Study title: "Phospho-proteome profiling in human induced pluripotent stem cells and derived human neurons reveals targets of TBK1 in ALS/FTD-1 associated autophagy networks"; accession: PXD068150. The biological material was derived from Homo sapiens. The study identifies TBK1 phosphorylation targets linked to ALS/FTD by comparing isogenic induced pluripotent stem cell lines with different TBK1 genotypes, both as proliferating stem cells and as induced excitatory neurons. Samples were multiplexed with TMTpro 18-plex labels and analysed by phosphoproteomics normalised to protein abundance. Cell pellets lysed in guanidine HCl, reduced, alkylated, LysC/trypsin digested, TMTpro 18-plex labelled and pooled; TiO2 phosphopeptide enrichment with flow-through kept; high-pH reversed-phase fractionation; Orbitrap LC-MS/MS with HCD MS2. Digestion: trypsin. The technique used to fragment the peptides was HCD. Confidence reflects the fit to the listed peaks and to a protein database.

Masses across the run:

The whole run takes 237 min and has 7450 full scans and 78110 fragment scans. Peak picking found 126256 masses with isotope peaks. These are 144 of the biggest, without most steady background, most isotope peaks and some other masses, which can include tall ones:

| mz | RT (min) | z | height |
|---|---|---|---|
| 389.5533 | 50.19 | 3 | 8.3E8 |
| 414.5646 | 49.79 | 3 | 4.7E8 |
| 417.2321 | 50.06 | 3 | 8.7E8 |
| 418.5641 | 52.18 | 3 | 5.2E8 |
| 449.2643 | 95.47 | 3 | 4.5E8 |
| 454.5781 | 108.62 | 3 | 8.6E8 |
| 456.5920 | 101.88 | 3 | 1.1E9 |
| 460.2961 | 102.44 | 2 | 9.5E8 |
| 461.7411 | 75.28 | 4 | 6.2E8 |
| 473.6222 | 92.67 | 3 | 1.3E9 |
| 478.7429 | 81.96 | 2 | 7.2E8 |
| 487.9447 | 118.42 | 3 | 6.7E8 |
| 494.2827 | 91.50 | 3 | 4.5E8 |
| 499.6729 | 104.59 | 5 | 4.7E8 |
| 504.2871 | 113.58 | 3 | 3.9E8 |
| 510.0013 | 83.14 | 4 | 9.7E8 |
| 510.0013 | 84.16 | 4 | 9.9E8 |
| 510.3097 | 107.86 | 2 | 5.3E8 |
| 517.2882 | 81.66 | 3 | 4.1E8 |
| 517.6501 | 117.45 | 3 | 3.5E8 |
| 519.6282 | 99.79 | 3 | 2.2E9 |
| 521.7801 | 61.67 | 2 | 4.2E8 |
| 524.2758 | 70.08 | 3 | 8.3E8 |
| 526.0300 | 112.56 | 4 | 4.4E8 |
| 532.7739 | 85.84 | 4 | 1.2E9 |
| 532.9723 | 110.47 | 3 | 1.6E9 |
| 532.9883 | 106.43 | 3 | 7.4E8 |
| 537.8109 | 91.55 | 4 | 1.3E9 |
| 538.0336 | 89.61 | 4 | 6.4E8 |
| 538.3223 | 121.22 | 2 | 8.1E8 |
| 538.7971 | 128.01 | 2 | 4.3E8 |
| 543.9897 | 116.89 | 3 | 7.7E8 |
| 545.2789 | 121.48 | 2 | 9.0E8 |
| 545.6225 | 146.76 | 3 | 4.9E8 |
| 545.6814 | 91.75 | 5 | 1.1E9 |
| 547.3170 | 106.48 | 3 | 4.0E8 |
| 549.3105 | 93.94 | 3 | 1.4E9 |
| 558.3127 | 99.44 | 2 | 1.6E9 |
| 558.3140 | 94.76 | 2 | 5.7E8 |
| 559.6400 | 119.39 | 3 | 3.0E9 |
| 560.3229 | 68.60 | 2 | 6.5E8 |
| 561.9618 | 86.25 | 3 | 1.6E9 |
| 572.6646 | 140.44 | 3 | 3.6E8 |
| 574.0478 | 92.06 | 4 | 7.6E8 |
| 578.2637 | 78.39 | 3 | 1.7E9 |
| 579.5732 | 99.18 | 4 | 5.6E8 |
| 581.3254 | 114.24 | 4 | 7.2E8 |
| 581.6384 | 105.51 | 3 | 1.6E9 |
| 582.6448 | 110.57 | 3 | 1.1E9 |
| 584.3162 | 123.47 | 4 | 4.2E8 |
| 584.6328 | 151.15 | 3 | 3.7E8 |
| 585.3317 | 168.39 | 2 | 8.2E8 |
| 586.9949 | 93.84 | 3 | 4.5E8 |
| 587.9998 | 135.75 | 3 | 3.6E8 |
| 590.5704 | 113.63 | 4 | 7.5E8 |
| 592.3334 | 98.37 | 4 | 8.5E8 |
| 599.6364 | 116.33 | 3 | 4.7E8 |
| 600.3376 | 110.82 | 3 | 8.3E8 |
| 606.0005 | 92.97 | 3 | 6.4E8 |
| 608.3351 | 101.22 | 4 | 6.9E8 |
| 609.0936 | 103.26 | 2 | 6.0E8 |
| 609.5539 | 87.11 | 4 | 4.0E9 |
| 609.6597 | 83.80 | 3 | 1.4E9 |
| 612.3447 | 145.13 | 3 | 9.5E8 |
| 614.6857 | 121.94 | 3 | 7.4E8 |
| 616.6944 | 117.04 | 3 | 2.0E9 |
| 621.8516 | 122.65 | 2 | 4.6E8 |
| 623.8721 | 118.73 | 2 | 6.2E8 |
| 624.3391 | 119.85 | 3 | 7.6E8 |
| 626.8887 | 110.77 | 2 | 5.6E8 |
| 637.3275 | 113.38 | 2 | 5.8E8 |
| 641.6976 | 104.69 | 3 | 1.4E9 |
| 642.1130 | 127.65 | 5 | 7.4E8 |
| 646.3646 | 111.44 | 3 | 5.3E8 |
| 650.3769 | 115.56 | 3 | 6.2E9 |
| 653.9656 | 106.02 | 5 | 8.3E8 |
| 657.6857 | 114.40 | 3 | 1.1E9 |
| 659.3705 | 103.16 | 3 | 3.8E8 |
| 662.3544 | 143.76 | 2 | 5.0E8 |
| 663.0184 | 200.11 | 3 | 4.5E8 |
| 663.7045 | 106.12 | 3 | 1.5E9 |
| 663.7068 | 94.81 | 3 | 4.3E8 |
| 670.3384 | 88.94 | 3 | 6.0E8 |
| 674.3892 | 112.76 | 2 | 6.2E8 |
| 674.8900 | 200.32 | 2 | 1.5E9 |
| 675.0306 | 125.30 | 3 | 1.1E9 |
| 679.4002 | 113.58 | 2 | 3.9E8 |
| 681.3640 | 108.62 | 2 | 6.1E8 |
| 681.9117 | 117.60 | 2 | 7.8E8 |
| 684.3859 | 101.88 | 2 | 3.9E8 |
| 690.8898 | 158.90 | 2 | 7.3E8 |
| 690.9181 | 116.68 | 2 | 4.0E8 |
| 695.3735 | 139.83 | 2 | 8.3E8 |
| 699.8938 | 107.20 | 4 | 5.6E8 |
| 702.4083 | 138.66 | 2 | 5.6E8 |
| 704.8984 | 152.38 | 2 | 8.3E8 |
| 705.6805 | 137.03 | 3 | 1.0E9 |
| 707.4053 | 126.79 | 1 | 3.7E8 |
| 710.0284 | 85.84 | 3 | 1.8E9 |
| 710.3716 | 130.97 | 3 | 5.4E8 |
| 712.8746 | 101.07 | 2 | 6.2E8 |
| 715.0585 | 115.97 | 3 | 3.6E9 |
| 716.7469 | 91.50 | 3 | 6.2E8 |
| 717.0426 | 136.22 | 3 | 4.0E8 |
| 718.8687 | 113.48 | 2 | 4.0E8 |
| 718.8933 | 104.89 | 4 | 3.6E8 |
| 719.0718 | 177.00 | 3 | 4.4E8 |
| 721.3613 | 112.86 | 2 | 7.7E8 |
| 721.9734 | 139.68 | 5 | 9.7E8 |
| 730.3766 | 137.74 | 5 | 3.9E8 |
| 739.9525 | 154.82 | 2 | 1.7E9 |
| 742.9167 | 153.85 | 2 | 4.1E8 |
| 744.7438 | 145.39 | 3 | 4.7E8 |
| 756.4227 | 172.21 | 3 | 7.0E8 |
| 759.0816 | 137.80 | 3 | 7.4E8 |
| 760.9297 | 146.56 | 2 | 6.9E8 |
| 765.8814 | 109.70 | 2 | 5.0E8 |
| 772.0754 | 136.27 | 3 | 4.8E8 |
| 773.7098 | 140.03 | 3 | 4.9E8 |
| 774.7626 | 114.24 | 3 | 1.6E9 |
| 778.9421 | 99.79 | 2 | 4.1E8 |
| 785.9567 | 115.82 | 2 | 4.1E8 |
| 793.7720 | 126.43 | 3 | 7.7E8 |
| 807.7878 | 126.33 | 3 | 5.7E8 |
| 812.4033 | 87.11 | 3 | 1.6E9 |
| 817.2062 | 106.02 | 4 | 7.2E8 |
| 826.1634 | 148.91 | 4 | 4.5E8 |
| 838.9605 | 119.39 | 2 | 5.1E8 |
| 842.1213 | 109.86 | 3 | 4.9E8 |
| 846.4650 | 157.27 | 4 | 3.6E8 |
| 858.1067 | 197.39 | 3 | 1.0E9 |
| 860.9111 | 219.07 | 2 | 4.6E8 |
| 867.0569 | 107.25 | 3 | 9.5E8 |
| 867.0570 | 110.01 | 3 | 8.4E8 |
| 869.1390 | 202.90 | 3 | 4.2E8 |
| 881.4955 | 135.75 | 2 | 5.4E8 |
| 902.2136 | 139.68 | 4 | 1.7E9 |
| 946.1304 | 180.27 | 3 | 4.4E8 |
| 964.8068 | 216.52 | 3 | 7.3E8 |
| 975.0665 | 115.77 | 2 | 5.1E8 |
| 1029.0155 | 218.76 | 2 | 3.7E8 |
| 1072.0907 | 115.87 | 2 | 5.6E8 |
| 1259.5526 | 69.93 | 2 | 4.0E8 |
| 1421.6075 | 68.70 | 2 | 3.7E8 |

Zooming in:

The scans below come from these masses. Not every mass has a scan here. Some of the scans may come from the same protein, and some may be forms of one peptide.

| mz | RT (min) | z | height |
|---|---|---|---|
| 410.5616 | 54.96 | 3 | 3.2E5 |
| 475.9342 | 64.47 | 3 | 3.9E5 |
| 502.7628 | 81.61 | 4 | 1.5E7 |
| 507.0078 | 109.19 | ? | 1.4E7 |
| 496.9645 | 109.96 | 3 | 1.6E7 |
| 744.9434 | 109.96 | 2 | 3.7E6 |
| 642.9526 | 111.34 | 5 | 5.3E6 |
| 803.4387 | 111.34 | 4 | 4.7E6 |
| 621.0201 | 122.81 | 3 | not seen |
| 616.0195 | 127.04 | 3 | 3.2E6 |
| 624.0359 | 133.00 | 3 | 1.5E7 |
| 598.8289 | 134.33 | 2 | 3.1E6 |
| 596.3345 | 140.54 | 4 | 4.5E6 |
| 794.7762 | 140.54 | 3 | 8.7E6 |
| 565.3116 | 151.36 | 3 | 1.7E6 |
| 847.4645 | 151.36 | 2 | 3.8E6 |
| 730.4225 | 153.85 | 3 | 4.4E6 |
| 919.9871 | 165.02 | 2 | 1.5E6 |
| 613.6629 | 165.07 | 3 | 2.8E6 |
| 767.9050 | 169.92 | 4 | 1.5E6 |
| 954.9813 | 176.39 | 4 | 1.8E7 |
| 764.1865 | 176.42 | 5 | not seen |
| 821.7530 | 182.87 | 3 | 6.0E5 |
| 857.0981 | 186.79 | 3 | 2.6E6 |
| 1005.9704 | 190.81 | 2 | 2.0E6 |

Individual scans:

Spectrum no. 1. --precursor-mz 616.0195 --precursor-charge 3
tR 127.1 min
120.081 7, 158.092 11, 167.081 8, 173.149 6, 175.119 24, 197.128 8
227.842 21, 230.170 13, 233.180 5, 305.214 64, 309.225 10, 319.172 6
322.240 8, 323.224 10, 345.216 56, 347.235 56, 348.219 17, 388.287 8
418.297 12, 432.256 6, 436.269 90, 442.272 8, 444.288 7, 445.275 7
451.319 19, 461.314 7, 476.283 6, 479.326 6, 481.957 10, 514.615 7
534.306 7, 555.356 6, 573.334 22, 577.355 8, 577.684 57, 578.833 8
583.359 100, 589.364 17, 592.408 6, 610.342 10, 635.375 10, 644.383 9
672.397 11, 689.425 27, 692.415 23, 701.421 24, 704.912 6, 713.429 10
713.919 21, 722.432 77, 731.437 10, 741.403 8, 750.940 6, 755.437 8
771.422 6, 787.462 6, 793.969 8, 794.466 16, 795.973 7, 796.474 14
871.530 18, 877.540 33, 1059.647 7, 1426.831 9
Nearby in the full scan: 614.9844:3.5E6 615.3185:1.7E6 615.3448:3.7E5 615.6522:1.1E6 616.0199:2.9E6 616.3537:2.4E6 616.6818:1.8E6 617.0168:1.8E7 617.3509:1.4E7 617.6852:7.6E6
Proposed peptides: no peptide assigned

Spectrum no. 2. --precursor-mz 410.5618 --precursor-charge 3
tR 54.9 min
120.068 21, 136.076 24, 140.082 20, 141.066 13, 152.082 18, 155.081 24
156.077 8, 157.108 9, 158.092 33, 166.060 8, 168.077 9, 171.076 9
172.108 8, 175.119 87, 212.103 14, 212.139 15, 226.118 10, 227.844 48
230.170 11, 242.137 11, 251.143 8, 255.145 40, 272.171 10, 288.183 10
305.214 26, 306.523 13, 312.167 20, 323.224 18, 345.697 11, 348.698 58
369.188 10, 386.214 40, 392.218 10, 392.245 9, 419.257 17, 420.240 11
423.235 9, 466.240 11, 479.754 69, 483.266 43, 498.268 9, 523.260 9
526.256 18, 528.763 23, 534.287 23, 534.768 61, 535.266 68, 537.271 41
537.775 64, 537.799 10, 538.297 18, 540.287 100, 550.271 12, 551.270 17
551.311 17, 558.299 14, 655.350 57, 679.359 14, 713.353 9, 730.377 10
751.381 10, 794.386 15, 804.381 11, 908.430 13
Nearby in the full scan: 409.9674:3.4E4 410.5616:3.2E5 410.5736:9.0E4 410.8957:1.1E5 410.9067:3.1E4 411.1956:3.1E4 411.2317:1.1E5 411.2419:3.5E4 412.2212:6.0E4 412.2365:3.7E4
Proposed peptides:
  [TMTpro]-NDRGPGGPR (almost certain, 99%)
Source protein: Ras GTPase-activating protein-binding protein 2 (G3BP2, Q9UN86)
Labelled peaks: 155.08: internal GP, 157.11: y1-H2O, 158.09: y1-NH3, 175.12: y1, 212.10: internal GPG, 242.14: y5(2+), 255.15: y2-NH3, 272.17: y2, 305.21: whole tag, 312.17: y3-NH3, 345.70: b3(2+), 348.70: y7(2+), 369.19: y4-NH3, 386.21: y4, 419.26: b1, 466.24: y5-NH3, 479.75: b7(2+), 483.27: y5, 523.26: y6-NH3, 534.29: b2, 540.29: y6, 679.36: y7-NH3, 730.38: b4-NH3, 794.39: y8-NH3

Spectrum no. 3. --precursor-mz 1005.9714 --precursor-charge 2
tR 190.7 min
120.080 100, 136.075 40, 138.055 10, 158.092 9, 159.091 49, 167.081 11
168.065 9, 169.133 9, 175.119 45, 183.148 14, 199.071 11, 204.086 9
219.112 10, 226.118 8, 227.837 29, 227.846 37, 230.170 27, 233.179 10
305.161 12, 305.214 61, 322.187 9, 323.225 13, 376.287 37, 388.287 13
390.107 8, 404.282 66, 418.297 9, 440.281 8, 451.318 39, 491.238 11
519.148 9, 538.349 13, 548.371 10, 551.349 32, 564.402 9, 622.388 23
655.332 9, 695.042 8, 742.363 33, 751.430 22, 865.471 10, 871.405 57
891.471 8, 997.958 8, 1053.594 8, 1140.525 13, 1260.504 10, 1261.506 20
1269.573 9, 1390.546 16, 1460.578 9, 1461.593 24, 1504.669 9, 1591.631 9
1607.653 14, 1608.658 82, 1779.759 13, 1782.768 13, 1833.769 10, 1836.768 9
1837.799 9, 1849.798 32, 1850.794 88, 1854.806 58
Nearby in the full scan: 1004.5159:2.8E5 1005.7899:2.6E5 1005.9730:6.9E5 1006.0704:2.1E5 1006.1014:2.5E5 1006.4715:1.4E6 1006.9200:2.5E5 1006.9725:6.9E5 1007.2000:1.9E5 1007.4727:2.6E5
Proposed peptides:
  [TMTpro]-VFAEC[Carbamidomethyl]NDESFWFR (almost certain, 99%)
Source protein: OCIA domain-containing protein 1 (OCIAD1, Q9NX40)
Labelled peaks: 120.08: immonium F, 158.09: y1-NH3, 159.09: immonium W, 175.12: y1, 305.16: y2-NH3, 305.21: whole tag, 322.19: y2, 376.29: a1, 390.11: internal C[Carbamidomethyl]ND, 404.28: b1, 491.24: y3-NH3, 519.15: internal EC[Carbamidomethyl]ND, 551.35: b2, 622.39: b3, 655.33: y4, 742.36: y5, 751.43: b4, 871.41: y6, 1140.53: b7, 1260.50: y9, 1269.57: b8, 1460.58: y11, 1607.65: y12

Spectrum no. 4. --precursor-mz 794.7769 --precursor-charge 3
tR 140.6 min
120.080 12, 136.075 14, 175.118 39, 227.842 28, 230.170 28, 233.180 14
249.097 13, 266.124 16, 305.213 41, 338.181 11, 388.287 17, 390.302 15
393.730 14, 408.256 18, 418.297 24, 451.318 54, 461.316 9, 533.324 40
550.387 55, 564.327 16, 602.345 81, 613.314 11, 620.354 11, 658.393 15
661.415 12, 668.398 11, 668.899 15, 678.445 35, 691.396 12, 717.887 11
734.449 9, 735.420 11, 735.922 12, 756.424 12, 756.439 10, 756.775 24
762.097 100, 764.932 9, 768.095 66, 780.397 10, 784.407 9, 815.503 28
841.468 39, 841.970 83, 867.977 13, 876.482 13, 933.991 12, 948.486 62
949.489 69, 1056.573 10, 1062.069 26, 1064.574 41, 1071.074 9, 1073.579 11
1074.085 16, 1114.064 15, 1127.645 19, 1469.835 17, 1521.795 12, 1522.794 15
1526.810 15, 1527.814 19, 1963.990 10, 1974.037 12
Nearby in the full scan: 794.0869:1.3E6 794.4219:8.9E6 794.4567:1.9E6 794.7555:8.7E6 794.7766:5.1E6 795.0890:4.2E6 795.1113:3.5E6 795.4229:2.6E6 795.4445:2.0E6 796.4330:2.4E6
Proposed peptides:
  [TMTpro]-RQS[Phospho]QLIDTLQHQVK[TMTpro] (almost certain, 99%)
Source protein: Uveal autoantigen with coiled-coil domains and ankyrin repeats (UACA, Q9BZF9)
Labelled peaks: 305.21: whole tag, 393.73: b4-H3PO4(2+), 408.26: y4(2+), 451.32: y1, 461.32: b1, 550.39: y2, 564.33: b7-H3PO4(2+), 613.31: b7(2+), 658.39: b3-H3PO4, 661.42: y3-NH3, 678.45: y3, 735.42: b10-H3PO4(2+), 735.92: b10-H3PO4(2+) isotope, 784.41: b10(2+), 815.50: y4, 867.98: b12-H3PO4(2+), 1127.65: b7-H3PO4, 1469.84: b10-H3PO4

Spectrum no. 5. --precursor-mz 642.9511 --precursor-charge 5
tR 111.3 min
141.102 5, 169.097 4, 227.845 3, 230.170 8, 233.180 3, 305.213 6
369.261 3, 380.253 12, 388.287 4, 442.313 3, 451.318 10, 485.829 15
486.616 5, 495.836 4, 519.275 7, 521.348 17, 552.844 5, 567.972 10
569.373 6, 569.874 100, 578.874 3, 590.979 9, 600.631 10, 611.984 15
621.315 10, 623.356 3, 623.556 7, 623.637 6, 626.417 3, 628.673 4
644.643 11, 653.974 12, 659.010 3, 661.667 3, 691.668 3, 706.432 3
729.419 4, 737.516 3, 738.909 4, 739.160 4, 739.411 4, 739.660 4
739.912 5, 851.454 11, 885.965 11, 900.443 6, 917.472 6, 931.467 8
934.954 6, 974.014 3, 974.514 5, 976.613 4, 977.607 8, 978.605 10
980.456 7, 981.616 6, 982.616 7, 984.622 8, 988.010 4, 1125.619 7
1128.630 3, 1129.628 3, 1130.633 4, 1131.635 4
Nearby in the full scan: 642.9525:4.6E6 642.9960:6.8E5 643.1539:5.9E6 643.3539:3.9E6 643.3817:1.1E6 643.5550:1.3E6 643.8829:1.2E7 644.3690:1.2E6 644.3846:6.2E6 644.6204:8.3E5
Proposed peptides:
  [TMTpro]-K[TMTpro]PRPS[Phospho]EGDEDC[Carbamidomethyl]LPASK[TMTpro]K[TMTpro] (almost certain, 99%)
Source protein: Ribonuclease P protein subunit p30 (RPP30, P78346)
Labelled peaks: 141.10: internal PA-CO, 169.10: internal PA, 305.21: whole tag, 369.26: b1(2+), 380.25: y5(3+), 442.31: y2(2+), 451.32: y1, 485.83: y3(2+), 495.84: b3(2+), 519.28: b8(3+), 521.35: y4(2+), 569.87: y5(2+), 578.87: b5-H3PO4(2+), 600.63: b10(3+), 623.36: precursor-H3PO4(5+), 623.56: precursor-H3PO4(5+) isotope, 626.42: y6(2+), 653.97: b11(3+), 691.67: b12(3+), 706.43: y7(2+), 729.42: b8-H3PO4(2+), 737.52: b1, 851.45: b10-H3PO4(2+), 900.44: b10(2+), 931.47: b11-H3PO4(2+), 980.46: b11(2+), 988.01: b12-H3PO4(2+)

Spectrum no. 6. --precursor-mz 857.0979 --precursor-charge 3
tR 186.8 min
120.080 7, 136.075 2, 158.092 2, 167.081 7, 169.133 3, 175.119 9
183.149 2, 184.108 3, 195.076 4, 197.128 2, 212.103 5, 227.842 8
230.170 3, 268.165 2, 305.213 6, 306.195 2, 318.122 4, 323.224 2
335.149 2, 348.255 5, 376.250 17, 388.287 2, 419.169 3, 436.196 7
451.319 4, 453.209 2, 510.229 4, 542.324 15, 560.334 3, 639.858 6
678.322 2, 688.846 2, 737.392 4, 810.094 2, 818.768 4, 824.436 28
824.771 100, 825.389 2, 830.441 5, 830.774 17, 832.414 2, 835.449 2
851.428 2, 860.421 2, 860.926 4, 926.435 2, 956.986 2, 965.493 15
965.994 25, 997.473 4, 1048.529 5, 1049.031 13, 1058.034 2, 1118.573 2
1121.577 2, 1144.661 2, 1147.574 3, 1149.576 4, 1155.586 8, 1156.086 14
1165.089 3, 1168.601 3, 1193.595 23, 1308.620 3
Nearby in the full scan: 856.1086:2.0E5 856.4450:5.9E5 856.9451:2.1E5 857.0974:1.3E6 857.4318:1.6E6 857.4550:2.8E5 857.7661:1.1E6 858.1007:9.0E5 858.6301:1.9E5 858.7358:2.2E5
Proposed peptides:
  [TMTpro]-APS[Phospho]PLGPTRDPVATFLETC[Carbamidomethyl]R (almost certain, 98%)
Source protein: Fanconi anemia core complex-associated protein 100 (FAAP100, Q0VG06)
Labelled peaks: 120.08: immonium F, 158.09: y1-NH3, 175.12: y1, 268.17: internal PLG, 305.21: whole tag, 318.12: y2-NH3, 335.15: y2, 348.26: a1, 376.25: b1, 419.17: y3-NH3, 436.20: y3, 542.32: b3-H3PO4, 639.86: b10-H3PO4(2+), 678.32: y5, 688.85: b10(2+), 824.44: precursor-H3PO4(3+), 825.39: y6, 851.43: precursor-NH3(3+), 860.42: y15(2+), 860.93: y15(2+) isotope, 926.44: y7, 956.99: y17-NH3(2+), 965.49: y17(2+), 965.99: y17(2+) isotope, 997.47: y8, 1048.53: y19-H3PO4(2+), 1193.60: y10, 1308.62: y11

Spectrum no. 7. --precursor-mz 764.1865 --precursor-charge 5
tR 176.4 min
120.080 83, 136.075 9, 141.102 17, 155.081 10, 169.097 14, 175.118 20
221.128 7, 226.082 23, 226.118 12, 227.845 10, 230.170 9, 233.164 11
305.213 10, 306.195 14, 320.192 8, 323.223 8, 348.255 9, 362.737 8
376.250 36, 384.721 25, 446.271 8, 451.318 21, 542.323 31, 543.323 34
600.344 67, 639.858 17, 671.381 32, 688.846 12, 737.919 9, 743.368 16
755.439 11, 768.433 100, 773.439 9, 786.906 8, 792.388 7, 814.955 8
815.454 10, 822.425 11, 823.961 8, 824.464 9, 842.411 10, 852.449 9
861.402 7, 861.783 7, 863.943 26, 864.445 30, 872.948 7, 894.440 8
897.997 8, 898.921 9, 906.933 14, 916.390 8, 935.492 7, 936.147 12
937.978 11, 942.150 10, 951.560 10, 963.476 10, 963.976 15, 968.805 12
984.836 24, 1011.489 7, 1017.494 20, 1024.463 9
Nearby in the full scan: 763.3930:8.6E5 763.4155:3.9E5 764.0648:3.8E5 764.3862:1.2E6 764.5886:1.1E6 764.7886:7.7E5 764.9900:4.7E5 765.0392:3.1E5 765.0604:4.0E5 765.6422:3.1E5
Relative to scan 6, the neutral mass is about 1247.62 Da heavier. Shared peaks include scan 6's b1, b10(2+) and y1.
Proposed peptides:
  [TMTpro]-APS[Phospho]PLGPTRDPVATFLETC[Carbamidomethyl]REPGSQPAGPASLR (highly likely, 90%)
Source protein: Fanconi anemia core complex-associated protein 100 (FAAP100, Q0VG06)
Labelled peaks: 120.08: immonium F, 141.10: internal PA-CO, 155.08: internal GP, 169.10: internal PA, 175.12: y1, 226.12: internal QP, 305.21: whole tag, 348.26: a1, 376.25: b1, 384.72: y8(2+), 446.27: y4, 542.32: b3-H3PO4, 543.32: y5, 600.34: y6, 639.86: b10-H3PO4(2+), 671.38: y7, 688.85: b10(2+), 737.92: b12-H3PO4(2+), 768.43: y8, 773.44: b13-H3PO4(2+), 786.91: b12(2+), 822.43: b13(2+), 823.96: b14-H3PO4(2+), 824.46: b14-H3PO4(2+) isotope, 842.41: y16(2+), 863.94: b14-H2O(2+), 864.45: b14-H2O(2+) isotope, 872.95: b14(2+), 906.93: y17(2+), 937.98: b15-NH3(2+), 963.48: y18(2+), 963.98: y18(2+) isotope

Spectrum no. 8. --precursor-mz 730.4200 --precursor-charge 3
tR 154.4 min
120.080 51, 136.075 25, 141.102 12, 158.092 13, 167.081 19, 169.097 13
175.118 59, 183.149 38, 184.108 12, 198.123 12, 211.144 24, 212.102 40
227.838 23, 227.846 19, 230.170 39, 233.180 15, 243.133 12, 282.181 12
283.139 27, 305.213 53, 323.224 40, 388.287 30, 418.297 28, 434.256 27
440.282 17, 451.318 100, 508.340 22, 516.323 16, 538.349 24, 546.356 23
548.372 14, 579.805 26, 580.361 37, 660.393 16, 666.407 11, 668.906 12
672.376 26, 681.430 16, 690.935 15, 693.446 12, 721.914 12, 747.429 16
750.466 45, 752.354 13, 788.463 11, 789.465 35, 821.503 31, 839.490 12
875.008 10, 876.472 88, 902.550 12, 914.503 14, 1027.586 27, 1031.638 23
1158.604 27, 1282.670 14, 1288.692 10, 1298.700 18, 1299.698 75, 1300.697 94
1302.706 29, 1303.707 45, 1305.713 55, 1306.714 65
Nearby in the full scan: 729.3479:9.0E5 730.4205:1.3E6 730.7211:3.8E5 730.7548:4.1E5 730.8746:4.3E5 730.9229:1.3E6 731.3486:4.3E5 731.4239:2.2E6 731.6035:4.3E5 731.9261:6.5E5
Proposed peptides:
  [TMTpro]-LQNSEPNAPLAGLEK[TMTpro] (almost certain, 99%)
Source protein: Sal-like protein 1 (SALL1, Q9NSC2)
Labelled peaks: 282.18: internal APL, 283.14: internal PNA, 305.21: whole tag, 418.30: b1, 451.32: y1, 516.32: y7(2+), 546.36: b2, 580.36: y2, 660.39: b3, 693.45: y3, 721.91: y11(2+), 747.43: b4, 750.47: y4, 821.50: y5, 876.47: b5, 1031.64: y7, 1158.60: b8

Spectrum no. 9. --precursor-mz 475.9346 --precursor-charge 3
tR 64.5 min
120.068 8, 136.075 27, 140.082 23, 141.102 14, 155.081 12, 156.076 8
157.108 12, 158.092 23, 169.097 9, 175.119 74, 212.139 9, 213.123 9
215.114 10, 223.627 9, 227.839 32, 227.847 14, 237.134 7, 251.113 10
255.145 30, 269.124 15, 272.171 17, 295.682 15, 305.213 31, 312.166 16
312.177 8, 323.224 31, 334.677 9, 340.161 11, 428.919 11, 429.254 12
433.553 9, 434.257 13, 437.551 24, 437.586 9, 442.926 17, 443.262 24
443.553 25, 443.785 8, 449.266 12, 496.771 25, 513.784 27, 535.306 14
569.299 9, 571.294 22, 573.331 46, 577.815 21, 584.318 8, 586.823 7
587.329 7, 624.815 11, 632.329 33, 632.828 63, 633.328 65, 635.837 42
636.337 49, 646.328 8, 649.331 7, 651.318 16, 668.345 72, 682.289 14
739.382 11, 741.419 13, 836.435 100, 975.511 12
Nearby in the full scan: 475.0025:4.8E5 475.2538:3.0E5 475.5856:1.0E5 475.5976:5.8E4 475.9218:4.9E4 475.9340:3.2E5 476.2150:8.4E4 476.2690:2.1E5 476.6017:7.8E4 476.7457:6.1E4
Proposed peptides:
  [TMTpro]-ERPAPGNAGPR (almost certain, 99%)
Source protein: Kinase non-catalytic C-lobe domain-containing protein 1 (KNDC1, Q76NI1)
Labelled peaks: 141.10: internal PA-CO, 155.08: internal PG, 157.11: y1-H2O, 158.09: y1-NH3, 169.10: internal PA, 175.12: y1, 255.15: y2-NH3, 269.12: internal PGN, 272.17: y2, 295.68: b2(2+), 305.21: whole tag, 312.17: y3-NH3, 334.68: y7(2+), 340.16: internal APGN, 434.26: b1, 496.77: y10(2+), 513.78: b7(2+), 569.30: b9-NH3(2+), 571.29: y6, 573.33: b2-NH3, 577.82: b9(2+), 651.32: y7-NH3, 668.35: y7, 739.38: y8, 741.42: b4-NH3, 836.44: y9, 975.51: y10-NH3

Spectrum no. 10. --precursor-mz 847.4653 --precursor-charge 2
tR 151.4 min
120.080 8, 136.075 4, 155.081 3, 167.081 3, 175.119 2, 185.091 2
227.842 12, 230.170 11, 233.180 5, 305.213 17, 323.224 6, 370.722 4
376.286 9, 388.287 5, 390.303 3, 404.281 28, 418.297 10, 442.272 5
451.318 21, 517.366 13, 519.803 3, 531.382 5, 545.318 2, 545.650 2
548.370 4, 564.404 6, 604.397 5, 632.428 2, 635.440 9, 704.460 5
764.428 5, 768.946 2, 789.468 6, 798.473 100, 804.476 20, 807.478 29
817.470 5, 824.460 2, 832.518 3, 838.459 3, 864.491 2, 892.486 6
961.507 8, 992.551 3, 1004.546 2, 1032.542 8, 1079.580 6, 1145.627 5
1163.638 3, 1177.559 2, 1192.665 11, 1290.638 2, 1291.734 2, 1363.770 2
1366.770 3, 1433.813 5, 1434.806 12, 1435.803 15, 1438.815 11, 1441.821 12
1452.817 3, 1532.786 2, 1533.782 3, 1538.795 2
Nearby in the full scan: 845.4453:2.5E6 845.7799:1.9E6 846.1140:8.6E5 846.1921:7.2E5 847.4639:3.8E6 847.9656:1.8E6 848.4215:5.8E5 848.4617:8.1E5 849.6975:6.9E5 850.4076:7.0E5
Proposed peptides:
  [TMTpro]-VLSC[Carbamidomethyl]QS[Phospho]ALK[TMTpro] (almost certain, 99%)
Source protein: Sal-like protein 1 (SALL1, Q9NSC2) (or a close relative)
Labelled peaks: 305.21: whole tag, 376.29: a1, 404.28: b1, 451.32: y1, 517.37: b2, 564.40: y2, 604.40: b3, 635.44: y3, 704.46: y4-H3PO4, 764.43: b4, 798.47: precursor-H3PO4(2+), 832.52: y5-H3PO4, 838.46: precursor-H2O(2+), 864.49: a5, 892.49: b5, 961.51: b6-H3PO4, 992.55: y6-H3PO4, 1032.54: b7-H3PO4, 1079.58: y7-H3PO4, 1145.63: b8-H3PO4, 1177.56: y7, 1192.67: y8-H3PO4, 1290.64: y8

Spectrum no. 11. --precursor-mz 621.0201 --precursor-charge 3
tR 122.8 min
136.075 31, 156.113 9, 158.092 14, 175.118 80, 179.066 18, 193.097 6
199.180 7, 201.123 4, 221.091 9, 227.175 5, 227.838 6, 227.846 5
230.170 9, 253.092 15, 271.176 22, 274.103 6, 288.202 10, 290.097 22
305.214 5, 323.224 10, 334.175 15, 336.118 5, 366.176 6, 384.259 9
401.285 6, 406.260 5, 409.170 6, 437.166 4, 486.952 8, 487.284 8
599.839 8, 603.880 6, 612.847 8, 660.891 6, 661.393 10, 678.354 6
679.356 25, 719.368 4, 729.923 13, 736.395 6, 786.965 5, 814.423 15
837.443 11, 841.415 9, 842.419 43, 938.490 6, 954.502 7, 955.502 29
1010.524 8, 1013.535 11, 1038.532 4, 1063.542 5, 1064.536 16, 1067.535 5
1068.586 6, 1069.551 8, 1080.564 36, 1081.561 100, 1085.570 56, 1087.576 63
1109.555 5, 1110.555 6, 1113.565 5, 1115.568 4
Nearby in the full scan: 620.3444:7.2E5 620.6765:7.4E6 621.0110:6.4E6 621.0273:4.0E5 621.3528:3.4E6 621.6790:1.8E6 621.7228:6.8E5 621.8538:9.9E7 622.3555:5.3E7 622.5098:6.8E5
Proposed peptides:
  [TMTpro]-TTGK[TMTpro]PIEAS[Phospho]IR (about even, 55%)
  [TMTpro]-TT[Phospho]GK[TMTpro]PIEASIR (less likely, 30%)
These differ only in where the modification sits.
Source protein: Annexin A6 (ANXA6, P08133)
Labelled peaks (top candidate): 158.09: y1-NH3, 175.12: y1, 271.18: y2-NH3, 288.20: y2, 305.21: whole tag, 406.26: b1, 603.88: b6(2+)
Likely interfering peptide: [TMTpro]-TTDGYLLR/2 at m/z 621.85, with 401.29: y3, 679.36: b4, 736.40: y6, 837.44: y7, 842.42: b5, 955.50: b6, 1068.59: b7

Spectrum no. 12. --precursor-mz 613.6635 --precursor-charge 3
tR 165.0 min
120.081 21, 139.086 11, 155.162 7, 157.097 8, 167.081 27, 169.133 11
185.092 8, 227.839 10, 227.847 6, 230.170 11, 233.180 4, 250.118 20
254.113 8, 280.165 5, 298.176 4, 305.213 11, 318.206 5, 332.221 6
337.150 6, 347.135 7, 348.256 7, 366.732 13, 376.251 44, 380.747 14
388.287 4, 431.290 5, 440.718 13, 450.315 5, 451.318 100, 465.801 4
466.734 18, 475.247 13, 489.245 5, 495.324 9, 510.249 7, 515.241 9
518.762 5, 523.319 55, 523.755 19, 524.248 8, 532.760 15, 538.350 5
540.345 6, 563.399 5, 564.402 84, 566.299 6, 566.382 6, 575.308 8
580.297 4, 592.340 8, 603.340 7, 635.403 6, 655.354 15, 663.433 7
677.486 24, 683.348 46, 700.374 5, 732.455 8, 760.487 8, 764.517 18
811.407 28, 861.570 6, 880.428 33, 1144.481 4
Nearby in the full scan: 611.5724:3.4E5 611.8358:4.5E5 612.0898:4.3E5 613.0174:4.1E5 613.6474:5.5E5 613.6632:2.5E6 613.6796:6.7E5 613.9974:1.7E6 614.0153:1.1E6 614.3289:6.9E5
Proposed peptides:
  [TMTpro]-AFC[Carbamidomethyl]QS[Phospho]PSLIK[TMTpro] (almost certain, 99%)
Source protein: Zinc finger protein 501 (ZNF501, Q96CX3) (or a close relative)
Labelled peaks: 120.08: immonium F, 157.10: internal PS-CO, 167.08: internal PS-H2O, 185.09: internal PS, 280.17: internal PSL-H2O, 298.18: internal PSL, 305.21: whole tag, 348.26: a1, 376.25: b1, 431.29: y5(2+), 451.32: y1, 465.80: y6-H3PO4(2+), 495.32: a2, 523.32: b2, 564.40: y2, 655.35: a3, 677.49: y3, 683.35: b3, 764.52: y4, 811.41: b4, 861.57: y5, 880.43: b5-H3PO4, 1144.48: b7-H2O

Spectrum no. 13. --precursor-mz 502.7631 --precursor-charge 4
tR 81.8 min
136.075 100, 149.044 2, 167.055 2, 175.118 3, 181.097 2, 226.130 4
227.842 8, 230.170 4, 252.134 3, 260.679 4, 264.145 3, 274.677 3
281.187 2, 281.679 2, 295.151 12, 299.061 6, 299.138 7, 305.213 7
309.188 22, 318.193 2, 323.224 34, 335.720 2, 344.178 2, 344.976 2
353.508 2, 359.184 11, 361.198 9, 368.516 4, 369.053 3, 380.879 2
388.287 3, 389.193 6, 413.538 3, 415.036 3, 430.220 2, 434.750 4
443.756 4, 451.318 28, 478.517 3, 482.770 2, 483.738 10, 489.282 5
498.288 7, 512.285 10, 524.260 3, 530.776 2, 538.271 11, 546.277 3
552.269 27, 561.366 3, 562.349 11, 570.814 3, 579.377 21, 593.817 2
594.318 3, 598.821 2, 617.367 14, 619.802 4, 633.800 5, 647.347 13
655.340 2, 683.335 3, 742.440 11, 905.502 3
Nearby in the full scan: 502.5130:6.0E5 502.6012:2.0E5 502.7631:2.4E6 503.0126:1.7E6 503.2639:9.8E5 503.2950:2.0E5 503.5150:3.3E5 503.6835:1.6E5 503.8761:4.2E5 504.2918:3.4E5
Proposed peptides:
  [TMTpro]-RSS[Phospho]PPGHYYQK[TMTpro] (highly likely, 95%)
Source protein: OCIA domain-containing protein 1 (OCIAD1, Q9NX40)
Labelled peaks: 136.08: immonium Y, 252.13: internal PPG, 274.68: b2(2+), 281.68: y2-NH3(2+), 305.21: whole tag, 309.19: b3-H3PO4(2+), 368.52: b7(3+), 389.19: internal PPGH, 434.75: b6-H3PO4(2+), 451.32: y1, 483.74: b6(2+), 552.27: b7(2+), 561.37: y2-H2O, 562.35: y2-NH3, 579.38: y2, 598.82: y7(2+), 617.37: b3-H3PO4, 633.80: b8(2+), 647.35: y8(2+), 742.44: y3, 905.50: y4

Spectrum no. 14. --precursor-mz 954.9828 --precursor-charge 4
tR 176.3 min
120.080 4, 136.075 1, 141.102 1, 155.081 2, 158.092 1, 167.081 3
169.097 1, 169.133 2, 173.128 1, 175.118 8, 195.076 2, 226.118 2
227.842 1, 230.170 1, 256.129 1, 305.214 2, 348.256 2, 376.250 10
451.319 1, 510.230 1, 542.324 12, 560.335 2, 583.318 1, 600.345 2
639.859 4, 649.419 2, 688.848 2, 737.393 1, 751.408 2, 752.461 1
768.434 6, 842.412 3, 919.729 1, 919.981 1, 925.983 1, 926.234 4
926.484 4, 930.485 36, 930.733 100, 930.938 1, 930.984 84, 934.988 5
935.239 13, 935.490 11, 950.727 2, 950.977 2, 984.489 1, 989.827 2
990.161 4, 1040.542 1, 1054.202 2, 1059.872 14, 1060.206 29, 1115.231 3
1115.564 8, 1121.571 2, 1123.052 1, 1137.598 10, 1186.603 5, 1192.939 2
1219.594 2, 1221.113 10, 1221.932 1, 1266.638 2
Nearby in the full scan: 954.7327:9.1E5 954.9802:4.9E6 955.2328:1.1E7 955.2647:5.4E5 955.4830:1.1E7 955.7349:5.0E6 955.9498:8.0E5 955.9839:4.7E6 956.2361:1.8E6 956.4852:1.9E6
Same neutral mass as scan 7, in a different charge state and at about the same time. Shared peaks include that scan's b1, b10(2+), y1, y6, y8 and y16(2+).
Proposed peptides:
  [TMTpro]-APS[Phospho]PLGPTRDPVATFLETC[Carbamidomethyl]REPGSQPAGPASLR (more likely than not, 80%)
  [TMTpro]-APSPLGPT[Phospho]RDPVATFLETC[Carbamidomethyl]REPGSQPAGPASLR (less likely, 10%)
These differ only in where the modification sits.
Source protein: Fanconi anemia core complex-associated protein 100 (FAAP100, Q0VG06)
Labelled peaks (top candidate): 120.08: immonium F, 158.09: y1-NH3, 175.12: y1, 226.12: internal PAG, 256.13: internal GPT, 305.21: whole tag, 348.26: a1, 376.25: b1, 542.32: b3-H3PO4, 583.32: y6-NH3, 600.35: y6, 639.86: b10-H3PO4(2+), 688.85: b10(2+), 751.41: y8-NH3, 752.46: b5-H3PO4, 768.43: y8, 842.41: y16(2+), 930.49: precursor-H3PO4(4+), 930.73: precursor-H3PO4(4+) isotope, 930.98: precursor-H3PO4(4+) 2nd isotope, 950.73: precursor-NH3(4+), 950.98: precursor-NH3(4+) isotope, 989.83: y28(3+), 990.16: y28(3+) isotope, 1040.54: y11, 1059.87: y30(3+), 1060.21: y30(3+) isotope, 1123.05: y21(2+), 1137.60: y12, 1221.11: y23(2+), 1266.64: y13

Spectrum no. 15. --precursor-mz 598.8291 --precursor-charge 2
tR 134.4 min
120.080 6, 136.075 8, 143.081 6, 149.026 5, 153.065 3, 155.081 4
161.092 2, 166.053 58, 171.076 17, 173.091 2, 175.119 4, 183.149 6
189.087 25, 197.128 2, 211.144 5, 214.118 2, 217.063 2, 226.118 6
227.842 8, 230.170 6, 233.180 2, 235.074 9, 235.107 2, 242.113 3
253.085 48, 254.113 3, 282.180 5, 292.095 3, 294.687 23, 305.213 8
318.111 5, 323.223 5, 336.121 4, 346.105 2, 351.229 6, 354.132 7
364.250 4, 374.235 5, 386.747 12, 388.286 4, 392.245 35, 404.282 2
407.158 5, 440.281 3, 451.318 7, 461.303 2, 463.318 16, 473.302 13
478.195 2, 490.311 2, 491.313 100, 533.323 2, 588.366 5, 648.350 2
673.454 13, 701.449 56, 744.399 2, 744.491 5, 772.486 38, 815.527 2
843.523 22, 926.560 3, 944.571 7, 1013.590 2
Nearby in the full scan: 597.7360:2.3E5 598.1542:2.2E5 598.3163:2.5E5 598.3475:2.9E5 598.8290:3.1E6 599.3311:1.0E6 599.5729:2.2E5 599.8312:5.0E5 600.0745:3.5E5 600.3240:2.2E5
Proposed peptides:
  [TMTpro]-SVPLAATSM[Oxidation] (almost certain, 99%)
Source protein: OCIA domain-containing protein 1 (OCIAD1, Q9NX40)
Labelled peaks: 143.08: internal AA, 155.08: internal AT-H2O, 166.05: y1, 173.09: internal AT, 183.15: internal PL-CO, 189.09: y2-CH4SO, 197.13: internal VP, 211.14: internal PL, 235.07: y2-H2O, 253.09: y2, 282.18: internal PLA, 305.21: whole tag, 336.12: y3-H2O, 354.13: y3, 364.25: a1, 392.25: b1, 407.16: y4-H2O, 463.32: a2, 473.30: b2-H2O, 478.20: y5-H2O, 491.31: b2, 588.37: b3, 673.45: a4, 701.45: b4, 744.49: a5, 772.49: b5, 815.53: a6, 843.52: b6, 926.56: b7-H2O, 944.57: b7, 1013.59: b8-H2O

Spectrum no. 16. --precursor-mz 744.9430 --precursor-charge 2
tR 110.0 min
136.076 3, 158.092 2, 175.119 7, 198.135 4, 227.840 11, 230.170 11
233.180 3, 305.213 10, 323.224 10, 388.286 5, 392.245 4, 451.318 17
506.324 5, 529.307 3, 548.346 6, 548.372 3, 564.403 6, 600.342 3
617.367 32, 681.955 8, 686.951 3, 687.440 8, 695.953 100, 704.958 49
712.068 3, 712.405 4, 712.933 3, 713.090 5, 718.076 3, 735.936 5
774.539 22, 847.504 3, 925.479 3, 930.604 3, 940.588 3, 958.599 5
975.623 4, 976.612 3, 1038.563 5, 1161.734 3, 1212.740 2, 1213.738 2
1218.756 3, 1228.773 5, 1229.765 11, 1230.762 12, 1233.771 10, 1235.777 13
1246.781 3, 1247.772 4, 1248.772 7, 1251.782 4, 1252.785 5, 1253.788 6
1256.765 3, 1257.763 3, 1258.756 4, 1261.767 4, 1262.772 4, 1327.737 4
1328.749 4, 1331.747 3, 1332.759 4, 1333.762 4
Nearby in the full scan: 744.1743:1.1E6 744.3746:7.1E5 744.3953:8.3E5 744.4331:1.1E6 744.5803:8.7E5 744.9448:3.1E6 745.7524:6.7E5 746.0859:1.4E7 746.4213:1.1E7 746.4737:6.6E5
Proposed peptides:
  [TMTpro]-SRS[Phospho]PLLK[TMTpro] (highly likely, 95%)
Source protein: Coiled-coil domain-containing protein 149 (CCDC149, Q6ZUS6)
Labelled peaks: 305.21: whole tag, 392.25: b1, 451.32: y1, 548.35: b2, 564.40: y2, 617.37: b3-H3PO4, 695.95: precursor-H3PO4(2+), 735.94: precursor-H2O(2+), 774.54: y4, 925.48: b5, 940.59: b6-H3PO4, 1038.56: b6

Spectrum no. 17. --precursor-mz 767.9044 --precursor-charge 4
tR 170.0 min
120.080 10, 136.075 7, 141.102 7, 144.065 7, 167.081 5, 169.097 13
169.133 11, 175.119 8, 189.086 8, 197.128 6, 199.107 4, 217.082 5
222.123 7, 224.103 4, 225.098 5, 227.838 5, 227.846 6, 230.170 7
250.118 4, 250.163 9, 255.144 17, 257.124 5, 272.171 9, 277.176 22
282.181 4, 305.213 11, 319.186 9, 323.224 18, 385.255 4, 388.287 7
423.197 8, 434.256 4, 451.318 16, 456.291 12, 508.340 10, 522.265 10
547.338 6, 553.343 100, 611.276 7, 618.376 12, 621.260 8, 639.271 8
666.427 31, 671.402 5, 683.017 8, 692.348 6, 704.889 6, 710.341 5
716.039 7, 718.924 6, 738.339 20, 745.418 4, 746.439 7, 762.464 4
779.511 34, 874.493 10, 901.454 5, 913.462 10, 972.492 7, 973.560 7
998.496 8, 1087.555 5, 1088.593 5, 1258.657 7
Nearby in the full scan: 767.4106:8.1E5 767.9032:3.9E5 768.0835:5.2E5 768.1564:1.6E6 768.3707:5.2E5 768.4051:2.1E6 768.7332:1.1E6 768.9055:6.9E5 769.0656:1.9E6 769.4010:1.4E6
Proposed peptides:
  [TMTpro]-DTPTSHVPSGPLSSSATS[Phospho]PVLLPALPR (about even, 40%)
  [TMTpro]-DT[Phospho]PTSHVPSGPLSSSATSPVLLPALPR (less likely, 20%)
  [TMTpro]-DTPTS[Phospho]HVPSGPLSSSATSPVLLPALPR (less likely, 10%)
  [TMTpro]-DTPTSHVPSGPLSSSAT[Phospho]SPVLLPALPR (less likely, 5%)
These differ only in where the modification sits.
Source protein: Sal-like protein 1 (SALL1, Q9NSC2), if the peptide is right
Labelled peaks (top candidate): 141.10: internal PA-CO, 169.10: internal PA, 169.13: internal VP-CO, 175.12: y1, 189.09: internal TS, 197.13: internal VP, 199.11: internal TP, 225.10: internal SH, 255.14: y2-NH3, 272.17: y2, 277.18: y5(2+), 282.18: internal LPA, 305.21: whole tag, 385.26: y3, 423.20: internal PTSH, 456.29: y4, 522.27: internal PTSHV, 553.34: y5, 666.43: y6, 779.51: y7, 913.46: b16(2+), 998.50: b18-H3PO4(2+)
Likely interfering peptide: [TMTpro]-ELAQQVQQVADDYGK[TMTpro]/3 at m/z 767.42, with 451.32: y1, 508.34: y2, 547.34: b2, 618.38: b3, 671.40: y3, 746.44: b4, 874.49: b5, 901.45: y5, 972.49: y6, 973.56: b6

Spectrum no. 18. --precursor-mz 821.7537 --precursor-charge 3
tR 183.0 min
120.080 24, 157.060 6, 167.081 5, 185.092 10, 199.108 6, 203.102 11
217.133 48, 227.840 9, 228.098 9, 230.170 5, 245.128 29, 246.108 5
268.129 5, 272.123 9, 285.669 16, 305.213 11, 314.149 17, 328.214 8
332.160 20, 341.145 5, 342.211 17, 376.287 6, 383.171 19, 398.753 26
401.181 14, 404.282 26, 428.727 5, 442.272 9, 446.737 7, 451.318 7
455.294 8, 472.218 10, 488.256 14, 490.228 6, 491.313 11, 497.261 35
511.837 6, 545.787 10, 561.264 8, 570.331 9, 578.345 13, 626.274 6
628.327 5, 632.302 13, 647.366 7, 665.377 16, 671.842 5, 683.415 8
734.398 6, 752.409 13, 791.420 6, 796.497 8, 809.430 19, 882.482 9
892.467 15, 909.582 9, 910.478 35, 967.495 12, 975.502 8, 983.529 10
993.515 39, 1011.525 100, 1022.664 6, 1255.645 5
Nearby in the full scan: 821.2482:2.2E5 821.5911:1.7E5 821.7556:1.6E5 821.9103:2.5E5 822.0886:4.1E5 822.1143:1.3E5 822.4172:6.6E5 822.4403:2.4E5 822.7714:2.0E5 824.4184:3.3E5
Proposed peptides:
  [TMTpro]-HQILLLASQNADLPTSSS[Phospho]PS (about even, 50%)
  [TMTpro]-HQILLLASQNADLPTSS[Phospho]SPS (less likely, 10%)
  [TMTpro]-HQILLLASQNADLPTS[Phospho]SSPS (less likely, 10%)
  [TMTpro]-HQILLLASQNADLPT[Phospho]SSSPS (less likely, 5%)
These differ only in where the modification sits.
Source protein: Sal-like protein 1 (SALL1, Q9NSC2), if the peptide is right
Labelled peaks (top candidate): 185.09: y2-H2O, 203.10: y2, 272.12: y3-H3PO4, 285.67: b2(2+), 305.21: whole tag, 342.21: b3(2+), 398.75: b4(2+), 442.27: b1, 455.29: b5(2+), 511.84: b6(2+), 570.33: b2, 683.42: b3, 796.50: b4, 909.58: b5, 1022.66: b6

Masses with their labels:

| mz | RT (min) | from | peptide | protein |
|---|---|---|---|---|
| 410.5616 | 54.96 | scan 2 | [TMTpro]-NDRGPGGPR | G3BP2 |
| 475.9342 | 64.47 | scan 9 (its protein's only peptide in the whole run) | [TMTpro]-ERPAPGNAGPR | KNDC1 (rests on one peptide) |
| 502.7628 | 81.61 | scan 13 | [TMTpro]-RSS[Phospho]PPGHYYQK[TMTpro] | OCIAD1 |
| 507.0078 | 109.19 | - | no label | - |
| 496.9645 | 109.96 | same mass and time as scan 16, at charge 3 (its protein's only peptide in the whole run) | [TMTpro]-SRS[Phospho]PLLK[TMTpro] | CCDC149 (rests on one peptide) |
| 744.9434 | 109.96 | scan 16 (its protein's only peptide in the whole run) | [TMTpro]-SRS[Phospho]PLLK[TMTpro] | CCDC149 (rests on one peptide) |
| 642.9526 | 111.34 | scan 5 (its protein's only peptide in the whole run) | [TMTpro]-K[TMTpro]PRPS[Phospho]EGDEDC[Carbamidomethyl]LPASK[TMTpro]K[TMTpro] | RPP30 (rests on one peptide) |
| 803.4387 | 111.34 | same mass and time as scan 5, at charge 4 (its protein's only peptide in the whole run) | [TMTpro]-K[TMTpro]PRPS[Phospho]EGDEDC[Carbamidomethyl]LPASK[TMTpro]K[TMTpro] | RPP30 (rests on one peptide) |
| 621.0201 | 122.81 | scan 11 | [TMTpro]-TTGK[TMTpro]PIEAS[Phospho]IR (site uncertain) | ANXA6 |
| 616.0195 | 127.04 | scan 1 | no label | - |
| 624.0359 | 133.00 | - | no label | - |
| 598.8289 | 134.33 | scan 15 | [TMTpro]-SVPLAATSM[Oxidation] | OCIAD1 |
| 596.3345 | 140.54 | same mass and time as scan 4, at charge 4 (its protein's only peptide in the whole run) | [TMTpro]-RQS[Phospho]QLIDTLQHQVK[TMTpro] | UACA (rests on one peptide) |
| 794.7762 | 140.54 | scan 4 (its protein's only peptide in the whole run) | [TMTpro]-RQS[Phospho]QLIDTLQHQVK[TMTpro] | UACA (rests on one peptide) |
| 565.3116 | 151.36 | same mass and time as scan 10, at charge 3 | [TMTpro]-VLSC[Carbamidomethyl]QS[Phospho]ALK[TMTpro] | SALL1 (or a close relative) |
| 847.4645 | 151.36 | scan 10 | [TMTpro]-VLSC[Carbamidomethyl]QS[Phospho]ALK[TMTpro] | SALL1 (or a close relative) |
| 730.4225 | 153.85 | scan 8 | [TMTpro]-LQNSEPNAPLAGLEK[TMTpro] | SALL1 |
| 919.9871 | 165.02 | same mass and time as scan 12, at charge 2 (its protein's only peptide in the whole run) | [TMTpro]-AFC[Carbamidomethyl]QS[Phospho]PSLIK[TMTpro] | ZNF501 (or a close relative) (rests on one peptide) |
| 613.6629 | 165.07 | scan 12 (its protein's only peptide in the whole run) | [TMTpro]-AFC[Carbamidomethyl]QS[Phospho]PSLIK[TMTpro] | ZNF501 (or a close relative) (rests on one peptide) |
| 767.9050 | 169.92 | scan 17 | [TMTpro]-DTPTSHVPSGPLSSSATS[Phospho]PVLLPALPR (only a guess) | SALL1, if the peptide is right |
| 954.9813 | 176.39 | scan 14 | [TMTpro]-APS[Phospho]PLGPTRDPVATFLETC[Carbamidomethyl]REPGSQPAGPASLR (site uncertain) | FAAP100 |
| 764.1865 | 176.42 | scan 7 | [TMTpro]-APS[Phospho]PLGPTRDPVATFLETC[Carbamidomethyl]REPGSQPAGPASLR | FAAP100 |
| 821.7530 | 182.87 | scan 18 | [TMTpro]-HQILLLASQNADLPTSSS[Phospho]PS (uncertain) | SALL1, if the peptide is right |
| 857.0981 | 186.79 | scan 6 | [TMTpro]-APS[Phospho]PLGPTRDPVATFLETC[Carbamidomethyl]R | FAAP100 |
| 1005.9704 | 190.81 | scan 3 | [TMTpro]-VFAEC[Carbamidomethyl]NDESFWFR | OCIAD1 |

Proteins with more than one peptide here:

- Scans 3, 13 and 15: 3 peptides of OCIA domain-containing protein 1 (OCIAD1, Q9NX40). These scans cover residues 34-55 and 121-131 of its 245 residues.
- Scans 6, 7 and 14: 2 peptides of Fanconi anemia core complex-associated protein 100 (FAAP100, Q0VG06). These scans cover residues 665-697 of its 881 residues.
- Scans 8 and 10: 2 peptides of Sal-like protein 1 (SALL1, Q9NSC2). These scans cover residues 714-722 and 1285-1299 of its 1324 residues. 1 of the peptides could also come from a close relative. Scans 17 and 18 may belong here too.